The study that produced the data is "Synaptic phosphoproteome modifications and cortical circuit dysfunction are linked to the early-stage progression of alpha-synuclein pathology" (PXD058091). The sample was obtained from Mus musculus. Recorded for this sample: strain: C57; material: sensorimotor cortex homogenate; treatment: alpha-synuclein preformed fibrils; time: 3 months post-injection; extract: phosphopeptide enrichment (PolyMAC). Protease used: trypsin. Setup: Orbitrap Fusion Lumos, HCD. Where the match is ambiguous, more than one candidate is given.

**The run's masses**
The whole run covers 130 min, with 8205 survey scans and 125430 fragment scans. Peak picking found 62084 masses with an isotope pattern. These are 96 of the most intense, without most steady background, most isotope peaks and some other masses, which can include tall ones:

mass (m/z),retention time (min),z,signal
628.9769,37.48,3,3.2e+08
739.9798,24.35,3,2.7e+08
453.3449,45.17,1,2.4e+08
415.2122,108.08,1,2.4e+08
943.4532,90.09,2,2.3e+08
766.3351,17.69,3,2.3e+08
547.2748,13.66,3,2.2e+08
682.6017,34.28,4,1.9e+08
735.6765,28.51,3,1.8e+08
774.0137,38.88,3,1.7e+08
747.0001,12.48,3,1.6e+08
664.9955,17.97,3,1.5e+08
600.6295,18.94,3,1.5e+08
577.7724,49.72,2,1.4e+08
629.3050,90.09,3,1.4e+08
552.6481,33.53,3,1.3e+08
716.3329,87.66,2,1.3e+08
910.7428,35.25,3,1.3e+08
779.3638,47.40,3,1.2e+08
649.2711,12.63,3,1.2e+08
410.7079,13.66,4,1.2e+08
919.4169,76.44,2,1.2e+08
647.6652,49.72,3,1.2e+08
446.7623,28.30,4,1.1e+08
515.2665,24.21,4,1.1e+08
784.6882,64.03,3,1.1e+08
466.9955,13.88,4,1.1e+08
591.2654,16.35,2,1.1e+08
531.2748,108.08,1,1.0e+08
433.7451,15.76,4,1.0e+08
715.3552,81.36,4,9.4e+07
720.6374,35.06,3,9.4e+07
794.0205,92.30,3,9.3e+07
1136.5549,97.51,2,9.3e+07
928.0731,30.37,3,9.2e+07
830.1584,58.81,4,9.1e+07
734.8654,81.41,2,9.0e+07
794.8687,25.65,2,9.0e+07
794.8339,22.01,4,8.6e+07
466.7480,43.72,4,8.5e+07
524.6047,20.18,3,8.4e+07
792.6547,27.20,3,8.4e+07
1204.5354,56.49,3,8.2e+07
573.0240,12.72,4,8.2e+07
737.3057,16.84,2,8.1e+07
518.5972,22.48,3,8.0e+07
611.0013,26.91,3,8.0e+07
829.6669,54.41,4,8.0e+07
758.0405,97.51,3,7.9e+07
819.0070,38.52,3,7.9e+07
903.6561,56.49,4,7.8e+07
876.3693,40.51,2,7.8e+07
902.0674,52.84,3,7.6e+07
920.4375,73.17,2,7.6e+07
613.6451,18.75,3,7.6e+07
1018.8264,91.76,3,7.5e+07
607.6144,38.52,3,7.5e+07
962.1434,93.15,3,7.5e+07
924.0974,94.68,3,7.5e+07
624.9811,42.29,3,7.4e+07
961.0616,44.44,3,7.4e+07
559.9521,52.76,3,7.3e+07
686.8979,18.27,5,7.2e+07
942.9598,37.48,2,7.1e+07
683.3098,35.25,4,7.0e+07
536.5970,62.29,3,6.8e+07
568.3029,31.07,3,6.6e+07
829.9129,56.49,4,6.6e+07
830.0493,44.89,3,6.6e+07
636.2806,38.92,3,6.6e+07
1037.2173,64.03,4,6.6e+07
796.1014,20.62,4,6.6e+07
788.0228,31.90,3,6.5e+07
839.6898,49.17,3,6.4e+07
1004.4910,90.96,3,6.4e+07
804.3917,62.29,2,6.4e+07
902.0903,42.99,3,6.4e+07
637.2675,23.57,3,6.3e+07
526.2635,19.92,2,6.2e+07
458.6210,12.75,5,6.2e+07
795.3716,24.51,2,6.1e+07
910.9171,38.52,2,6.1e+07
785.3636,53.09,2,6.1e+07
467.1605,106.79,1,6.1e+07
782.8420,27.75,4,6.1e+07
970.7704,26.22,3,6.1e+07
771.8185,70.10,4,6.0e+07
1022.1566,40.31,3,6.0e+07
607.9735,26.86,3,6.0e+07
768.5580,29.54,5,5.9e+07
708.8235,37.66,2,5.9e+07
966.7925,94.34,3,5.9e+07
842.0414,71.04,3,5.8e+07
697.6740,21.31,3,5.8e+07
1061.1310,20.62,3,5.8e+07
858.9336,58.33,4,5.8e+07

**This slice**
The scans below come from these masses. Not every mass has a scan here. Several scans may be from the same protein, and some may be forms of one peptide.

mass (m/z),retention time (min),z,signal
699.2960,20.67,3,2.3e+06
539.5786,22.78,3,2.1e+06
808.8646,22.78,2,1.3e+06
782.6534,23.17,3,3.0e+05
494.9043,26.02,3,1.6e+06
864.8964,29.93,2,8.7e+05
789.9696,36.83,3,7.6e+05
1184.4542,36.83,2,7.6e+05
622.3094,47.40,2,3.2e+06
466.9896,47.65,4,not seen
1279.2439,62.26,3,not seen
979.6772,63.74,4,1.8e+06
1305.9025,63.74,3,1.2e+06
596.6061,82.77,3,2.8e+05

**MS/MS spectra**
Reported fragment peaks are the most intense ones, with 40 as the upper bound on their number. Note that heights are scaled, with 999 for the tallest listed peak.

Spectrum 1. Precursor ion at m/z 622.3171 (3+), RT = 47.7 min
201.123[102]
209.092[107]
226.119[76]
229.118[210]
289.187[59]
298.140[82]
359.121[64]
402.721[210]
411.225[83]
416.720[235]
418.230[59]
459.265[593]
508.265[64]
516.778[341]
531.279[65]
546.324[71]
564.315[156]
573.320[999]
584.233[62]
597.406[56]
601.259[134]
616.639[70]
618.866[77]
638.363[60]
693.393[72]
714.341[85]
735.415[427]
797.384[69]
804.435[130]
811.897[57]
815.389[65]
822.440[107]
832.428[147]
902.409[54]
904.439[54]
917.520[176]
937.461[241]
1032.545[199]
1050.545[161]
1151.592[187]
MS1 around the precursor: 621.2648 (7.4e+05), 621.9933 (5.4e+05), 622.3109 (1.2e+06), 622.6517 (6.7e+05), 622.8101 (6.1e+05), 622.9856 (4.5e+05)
Assignment: NKDDQITLDEFKEAAK
Confidence: secure
Alternative assignments: n/a
Fragment matches: 937.461: y8; 229.118: internal LD; 1032.545: y9-H2O; 1151.592: y10; 1050.545: y9; 601.259: b5; 822.440: y7; 201.123: y2-NH3; 714.341: b6; 226.119: b2-NH3; 693.393: y6; 546.324: y5; 616.639: p-NH3+++; 797.384: b7-H2O; 815.389: b7; 359.121: internal DDQ; 584.233: b5-NH3; 289.187: y3; 418.230: y4; 811.897: y14++

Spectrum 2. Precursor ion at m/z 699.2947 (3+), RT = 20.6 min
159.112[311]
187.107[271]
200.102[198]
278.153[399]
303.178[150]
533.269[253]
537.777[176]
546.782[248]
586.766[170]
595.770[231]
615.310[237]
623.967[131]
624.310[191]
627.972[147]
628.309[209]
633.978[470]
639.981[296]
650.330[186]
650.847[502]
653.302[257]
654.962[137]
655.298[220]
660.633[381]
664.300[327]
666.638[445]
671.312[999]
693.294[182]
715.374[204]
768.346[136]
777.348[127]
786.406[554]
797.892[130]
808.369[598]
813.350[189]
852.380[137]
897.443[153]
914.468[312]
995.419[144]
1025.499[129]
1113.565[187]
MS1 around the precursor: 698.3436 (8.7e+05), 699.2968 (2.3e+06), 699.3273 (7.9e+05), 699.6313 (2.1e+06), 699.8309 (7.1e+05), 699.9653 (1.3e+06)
Assignment: ENRTST[Phospho]PVRS[Phospho]PGGSTMMK
Confidence: outside chance
Alternative assignments: ENRTS[Phospho]TPVRS[Phospho]PGGSTMMK - outside chance; ENRT[Phospho]STPVRS[Phospho]PGGSTMMK - outside chance
The fragments leave the site open.
Fragment matches for the leading candidate: 671.312: b6-H3PO4; 808.369: y8; 666.638: p-H3PO4+++; 278.153: y2; 664.300: y12++; 615.310: y12-H3PO4++; 595.770: b10-H3PO4++; 655.298: y12-H2O++; 693.294: b11++

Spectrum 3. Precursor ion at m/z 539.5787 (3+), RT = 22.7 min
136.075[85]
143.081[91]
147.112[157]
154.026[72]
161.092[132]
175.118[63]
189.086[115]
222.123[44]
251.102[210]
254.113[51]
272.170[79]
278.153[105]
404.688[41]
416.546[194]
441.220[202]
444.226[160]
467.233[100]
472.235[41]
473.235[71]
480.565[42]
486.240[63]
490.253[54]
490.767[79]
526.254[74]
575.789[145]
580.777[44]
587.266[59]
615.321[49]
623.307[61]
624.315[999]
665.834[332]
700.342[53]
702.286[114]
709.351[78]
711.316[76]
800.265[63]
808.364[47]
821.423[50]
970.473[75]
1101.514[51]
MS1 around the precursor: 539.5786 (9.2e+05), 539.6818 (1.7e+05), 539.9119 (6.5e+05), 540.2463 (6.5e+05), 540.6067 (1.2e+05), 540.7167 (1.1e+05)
Assignment: TST[Phospho]PVRSPGGSTMMK
Confidence: secure
Alternative assignments: n/a
Fragment matches: 624.315: y12++; 665.834: y13-H3PO4++; 416.546: y12+++; 147.112: y1; 575.789: y11++; 161.092: a2; 189.086: b2; 278.153: y2; 709.351: y14-H3PO4++; 711.316: y7; 526.254: y10++; 808.364: y8; 404.688: y8++

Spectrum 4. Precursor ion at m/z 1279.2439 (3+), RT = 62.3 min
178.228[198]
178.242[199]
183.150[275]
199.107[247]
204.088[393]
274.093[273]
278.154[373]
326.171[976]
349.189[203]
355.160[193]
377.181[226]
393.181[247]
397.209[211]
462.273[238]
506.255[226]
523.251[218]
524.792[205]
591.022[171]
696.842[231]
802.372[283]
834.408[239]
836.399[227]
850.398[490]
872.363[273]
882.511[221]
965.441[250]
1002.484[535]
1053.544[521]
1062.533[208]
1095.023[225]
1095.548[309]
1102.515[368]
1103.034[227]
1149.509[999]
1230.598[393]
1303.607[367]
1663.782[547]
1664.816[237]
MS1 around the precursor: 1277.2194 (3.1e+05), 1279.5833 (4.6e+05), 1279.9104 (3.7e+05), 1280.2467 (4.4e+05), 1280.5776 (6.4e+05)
Assignment: EPAPLNGSAAELPATKEENQTGPTTT[Phospho]PSDTQDLDMK at M+1
Confidence: outside chance
Alternative assignments: EPAPLNGSAAELPATKEENQTGPTT[Phospho]TPSDTQDLDMK at M+1 - outside chance; EPAPLNGSAAELPATKEENQTGPT[Phospho]TTPSDTQDLDMK at M+1 - outside chance; EPAPLNGSAAELPATKEENQT[Phospho]GPTTTPSDTQDLDMK at M+1 - outside chance
The fragments leave the site open.
Fragment matches for the leading candidate: 1149.509: y10; 850.398: y7; 1230.598: b13-NH3; 278.154: y2; 199.107: a2; 393.181: y3; 377.181: b4-H2O; 1095.023: b22-NH3++

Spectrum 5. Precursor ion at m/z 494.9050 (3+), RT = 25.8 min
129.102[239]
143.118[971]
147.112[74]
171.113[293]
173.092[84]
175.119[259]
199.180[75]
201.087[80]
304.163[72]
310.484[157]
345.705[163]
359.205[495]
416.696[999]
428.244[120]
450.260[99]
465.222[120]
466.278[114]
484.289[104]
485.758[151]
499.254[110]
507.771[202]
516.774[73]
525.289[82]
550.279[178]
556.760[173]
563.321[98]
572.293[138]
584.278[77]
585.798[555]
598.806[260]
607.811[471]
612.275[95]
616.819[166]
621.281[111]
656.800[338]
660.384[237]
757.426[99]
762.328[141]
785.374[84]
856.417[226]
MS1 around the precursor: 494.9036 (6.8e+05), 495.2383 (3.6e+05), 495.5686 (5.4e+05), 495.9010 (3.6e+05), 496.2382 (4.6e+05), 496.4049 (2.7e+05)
Assignment: GLAEDVTRTT[Phospho]PSR
Confidence: favoured
Alternative assignments: GLAEDVTRT[Phospho]TPSR - outside chance; GLAEDVT[Phospho]RTTPSR - outside chance
The fragments leave the site open.
Fragment matches for the leading candidate: 143.118: a2; 359.205: y3; 607.811: y11-H3PO4++; 656.800: y11++; 171.113: b2; 175.119: y1; 507.771: y9-H3PO4++; 556.760: y9++; 572.293: y10-H3PO4++; 621.281: y10++; 450.260: y8-H3PO4++; 612.275: y10-H2O++; 173.092: internal AE-CO; 201.087: internal AE

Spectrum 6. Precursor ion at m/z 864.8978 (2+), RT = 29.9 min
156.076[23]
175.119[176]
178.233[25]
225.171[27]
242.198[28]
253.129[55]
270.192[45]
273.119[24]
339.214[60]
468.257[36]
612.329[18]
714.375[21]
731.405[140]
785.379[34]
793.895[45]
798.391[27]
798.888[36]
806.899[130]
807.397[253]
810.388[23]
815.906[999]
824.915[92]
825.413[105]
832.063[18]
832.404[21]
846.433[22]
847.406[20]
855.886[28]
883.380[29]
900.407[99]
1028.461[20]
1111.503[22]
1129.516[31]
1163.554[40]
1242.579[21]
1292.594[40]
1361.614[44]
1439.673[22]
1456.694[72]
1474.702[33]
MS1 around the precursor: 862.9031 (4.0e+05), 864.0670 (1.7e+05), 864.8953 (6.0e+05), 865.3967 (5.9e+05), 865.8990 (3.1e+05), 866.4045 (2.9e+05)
Assignment: RIS[Phospho]ETSEDQTLVDR
Confidence: secure
Alternative assignments: n/a
Fragment matches: 815.906: p-H3PO4++; 175.119: y1; 731.405: y6; 900.407: b8-H3PO4; 1456.694: b13-H3PO4; 339.214: b3-H3PO4; 270.192: b2; 1361.614: y12-H3PO4; 1292.594: y11; 1163.554: y10; 468.257: b4-H3PO4; 785.379: b7-H3PO4; 1474.702: y13-H3PO4; 1129.516: b10-H3PO4; 242.198: a2; 855.886: p-H2O++; 273.119: y2-NH3; 846.433: y7; 714.375: y6-NH3; 1028.461: b9-H3PO4

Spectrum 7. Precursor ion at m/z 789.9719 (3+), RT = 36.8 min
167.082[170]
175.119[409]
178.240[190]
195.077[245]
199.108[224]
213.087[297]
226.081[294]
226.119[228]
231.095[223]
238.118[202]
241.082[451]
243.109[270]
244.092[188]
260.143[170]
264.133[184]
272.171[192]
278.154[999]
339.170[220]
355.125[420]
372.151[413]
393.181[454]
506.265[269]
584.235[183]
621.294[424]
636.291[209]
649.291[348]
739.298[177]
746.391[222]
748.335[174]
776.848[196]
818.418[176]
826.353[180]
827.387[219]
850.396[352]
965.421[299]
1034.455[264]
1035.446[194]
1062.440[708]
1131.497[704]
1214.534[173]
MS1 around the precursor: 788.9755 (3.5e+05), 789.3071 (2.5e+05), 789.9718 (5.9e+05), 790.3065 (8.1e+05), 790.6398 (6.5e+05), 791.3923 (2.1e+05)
Assignment: EENQTGPTTT[Phospho]PS[Phospho]DTQDLDMK
Confidence: uncertain
Alternative assignments: EENQTGPT[Phospho]TTPS[Phospho]DTQDLDMK - outside chance; EENQTGPTT[Phospho]TPS[Phospho]DTQDLDMK - outside chance; EENQT[Phospho]GPTTTPS[Phospho]DTQDLDMK - outside chance
The fragments leave the site open.
Fragment matches for the leading candidate: 278.154: y2; 1131.497: y10-H3PO4; 393.181: y3; 241.082: b2-H2O; 621.294: y5; 355.125: b3-H2O; 372.151: internal ENQ; 850.396: y7; 965.421: y8; 226.081: internal EN-H2O; 243.109: internal NQ; 506.265: y4; 1034.455: y9-H3PO4; 199.108: internal PT; 231.095: a2; 244.092: internal EN; 584.235: b5-H2O; 260.143: y2-H2O

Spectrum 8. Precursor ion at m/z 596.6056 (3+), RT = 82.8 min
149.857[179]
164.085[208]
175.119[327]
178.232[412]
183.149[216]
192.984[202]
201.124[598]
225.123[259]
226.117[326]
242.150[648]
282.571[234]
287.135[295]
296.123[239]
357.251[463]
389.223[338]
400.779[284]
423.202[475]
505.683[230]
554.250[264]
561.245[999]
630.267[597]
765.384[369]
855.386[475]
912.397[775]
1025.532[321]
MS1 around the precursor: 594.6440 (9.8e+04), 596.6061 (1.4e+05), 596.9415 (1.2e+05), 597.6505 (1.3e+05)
Assignment: LQFFQIGPQS[Phospho]PC[Carbamidomethyl]ER at M+1
Confidence: secure
Alternative assignments: n/a
Fragment matches: 561.245: y4; 912.397: y8-H3PO4; 242.150: b2; 630.267: y5-H3PO4; 855.386: y7-H3PO4; 423.202: internal QFF; 389.223: b3; 175.119: y1; 226.117: internal PQ; 287.135: y2-NH3; 225.123: b2-NH3

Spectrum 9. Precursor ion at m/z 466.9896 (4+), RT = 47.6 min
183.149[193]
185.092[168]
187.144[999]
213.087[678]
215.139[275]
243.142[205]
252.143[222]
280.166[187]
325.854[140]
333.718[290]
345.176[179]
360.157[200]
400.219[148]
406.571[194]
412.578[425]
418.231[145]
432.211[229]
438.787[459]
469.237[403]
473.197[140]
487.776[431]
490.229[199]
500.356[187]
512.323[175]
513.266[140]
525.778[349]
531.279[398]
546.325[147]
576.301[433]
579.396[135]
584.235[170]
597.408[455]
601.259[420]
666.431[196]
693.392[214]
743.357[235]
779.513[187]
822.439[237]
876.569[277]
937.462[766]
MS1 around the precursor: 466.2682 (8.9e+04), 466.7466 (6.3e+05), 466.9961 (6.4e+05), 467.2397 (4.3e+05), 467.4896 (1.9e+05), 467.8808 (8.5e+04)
The same neutral mass as scan 1, at another charge and at about the same time. The peaks in common include that scan's b5, y4, y5, y6, y7 and y8.
Assignment: NKDDQITLDEFKEAAK
Confidence: secure
Alternative assignments: n/a
Fragment matches: 937.462: y8; 576.301: y10++; 601.259: b5; 469.237: y8++; 525.778: y9++; 822.439: y7; 693.392: y6; 243.142: b2; 584.235: b5-NH3; 400.219: y4-H2O; 546.325: y5; 418.231: y4; 473.197: b4

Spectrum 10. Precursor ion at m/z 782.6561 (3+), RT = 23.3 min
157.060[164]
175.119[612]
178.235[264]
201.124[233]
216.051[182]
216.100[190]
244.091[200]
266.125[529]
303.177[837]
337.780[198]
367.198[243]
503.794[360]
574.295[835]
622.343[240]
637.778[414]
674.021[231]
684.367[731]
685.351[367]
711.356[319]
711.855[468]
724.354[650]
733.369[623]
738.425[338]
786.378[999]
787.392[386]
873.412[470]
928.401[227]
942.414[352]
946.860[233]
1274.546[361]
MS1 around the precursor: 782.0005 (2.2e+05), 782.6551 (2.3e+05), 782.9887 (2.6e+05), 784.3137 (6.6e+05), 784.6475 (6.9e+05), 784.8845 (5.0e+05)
Assignment: SSSSVS[Phospho]PSSNAPGSC[Carbamidomethyl]SPDGVDQR at M+1
Confidence: uncertain
Alternative assignments: SS[Phospho]SSVSPSSNAPGSC[Carbamidomethyl]SPDGVDQR at M+1 - outside chance; S[Phospho]SSSVSPSSNAPGSC[Carbamidomethyl]SPDGVDQR at M+1 - outside chance; SSSSVSPS[Phospho]SNAPGSC[Carbamidomethyl]SPDGVDQR at M+1 - outside chance
The fragments leave the site open.
Fragment matches for the leading candidate: 786.378: y7; 303.177: y2; 574.295: y5; 175.119: y1; 873.412: y8; 637.778: y12++; 1274.546: y12; 244.091: b3-H2O; 157.060: b2-H2O

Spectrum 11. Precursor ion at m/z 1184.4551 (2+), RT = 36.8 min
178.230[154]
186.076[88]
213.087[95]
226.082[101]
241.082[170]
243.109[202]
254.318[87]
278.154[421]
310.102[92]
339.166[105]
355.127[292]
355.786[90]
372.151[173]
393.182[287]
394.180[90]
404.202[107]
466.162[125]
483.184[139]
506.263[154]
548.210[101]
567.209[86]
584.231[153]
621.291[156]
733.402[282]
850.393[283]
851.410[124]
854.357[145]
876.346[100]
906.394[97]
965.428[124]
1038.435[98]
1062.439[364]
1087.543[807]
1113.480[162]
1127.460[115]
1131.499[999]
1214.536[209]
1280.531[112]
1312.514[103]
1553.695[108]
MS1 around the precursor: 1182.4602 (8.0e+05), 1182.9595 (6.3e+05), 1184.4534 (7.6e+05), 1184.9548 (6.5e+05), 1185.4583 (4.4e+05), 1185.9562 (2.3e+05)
Assignment: EENQTGPTTT[Phospho]PS[Phospho]DTQDLDMK
Confidence: favoured
Alternative assignments: n/a
Fragment matches: 1131.499: y10-H3PO4; 278.154: y2; 355.127: b3-H2O; 393.182: y3; 850.393: y7; 243.109: internal NQ; 372.151: internal ENQ; 241.082: b2-H2O; 621.291: y5; 506.263: y4; 584.231: b5-H2O; 483.184: b4-H2O; 965.428: y8; 1312.514: y11-H3PO4

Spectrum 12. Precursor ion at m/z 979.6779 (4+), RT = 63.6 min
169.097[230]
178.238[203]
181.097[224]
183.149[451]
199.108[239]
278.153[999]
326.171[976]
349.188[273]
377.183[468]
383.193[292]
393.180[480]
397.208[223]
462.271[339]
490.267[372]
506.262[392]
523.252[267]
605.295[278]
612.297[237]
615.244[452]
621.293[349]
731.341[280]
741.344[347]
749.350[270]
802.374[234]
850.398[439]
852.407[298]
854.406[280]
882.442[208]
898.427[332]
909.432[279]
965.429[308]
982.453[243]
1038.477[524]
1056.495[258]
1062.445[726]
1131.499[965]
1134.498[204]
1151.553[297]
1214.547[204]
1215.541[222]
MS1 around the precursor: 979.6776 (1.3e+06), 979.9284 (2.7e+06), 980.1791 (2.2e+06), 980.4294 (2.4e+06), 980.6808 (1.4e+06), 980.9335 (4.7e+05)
Assignment: EPAPLN[Deamidated]GSAAELPAT[Phospho]KEENQTGPTTTPS[Phospho]DTQDLDMK
Confidence: probable
Alternative assignments: n/a
Fragment matches: 278.153: y2; 326.171: internal PLN[Deamidated]; 1131.499: y10-H3PO4; 1038.477: b11; 393.180: y3; 377.183: b4-H2O; 615.244: y10++; 850.398: y7; 506.262: y4; 490.267: b5-H2O; 621.293: y5; 965.429: y8; 1151.553: b12; 383.193: internal PLN[Deamidated]G; 731.341: y6-H2O; 909.432: b10; 605.295: b6-H2O; 749.350: y6; 199.108: a2; 169.097: internal PA; 397.208: internal APLN[Deamidated]

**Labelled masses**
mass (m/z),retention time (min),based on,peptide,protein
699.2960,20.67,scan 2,ENRTST[Phospho]PVRS[Phospho]PGGSTMMK (only a guess),"Palm, if the peptide is right"
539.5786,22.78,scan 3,TST[Phospho]PVRSPGGSTMMK,Palm
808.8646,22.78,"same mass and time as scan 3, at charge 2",TST[Phospho]PVRSPGGSTMMK,Palm
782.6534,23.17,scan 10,SSSSVS[Phospho]PSSNAPGSC[Carbamidomethyl]SPDGVDQR at M+1 (only a guess),"Ptpn3, if the peptide is right"
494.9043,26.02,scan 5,GLAEDVTRTT[Phospho]PSR (site uncertain),Palm
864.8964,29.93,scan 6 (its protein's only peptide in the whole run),RIS[Phospho]ETSEDQTLVDR,Hrh1 (rests on one peptide)
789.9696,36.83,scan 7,EENQTGPTTT[Phospho]PS[Phospho]DTQDLDMK (site uncertain),Palm
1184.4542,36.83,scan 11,EENQTGPTTT[Phospho]PS[Phospho]DTQDLDMK (uncertain),"Palm, if the peptide is right"
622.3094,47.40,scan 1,NKDDQITLDEFKEAAK,Vsnl1
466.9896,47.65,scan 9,NKDDQITLDEFKEAAK,Vsnl1
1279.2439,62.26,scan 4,EPAPLNGSAAELPATKEENQTGPTTT[Phospho]PSDTQDLDMK at M+1 (only a guess),"Palm, if the peptide is right"
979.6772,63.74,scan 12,EPAPLN[Deamidated]GSAAELPAT[Phospho]KEENQTGPTTTPS[Phospho]DTQDLDMK,Palm
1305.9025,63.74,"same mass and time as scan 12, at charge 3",EPAPLN[Deamidated]GSAAELPAT[Phospho]KEENQTGPTTTPS[Phospho]DTQDLDMK,Palm
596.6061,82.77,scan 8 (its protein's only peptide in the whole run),LQFFQIGPQS[Phospho]PC[Carbamidomethyl]ER at M+1,Ank3 (rests on one peptide)

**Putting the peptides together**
- Scans 3, 5, 7 and 12: 4 peptides of Paralemmin-1 (Palm, Q9Z0P4). These scans cover residues 151-165, 257-269 and 338-373 of its 383 residues. Scans 2, 4 and 11 may belong here too.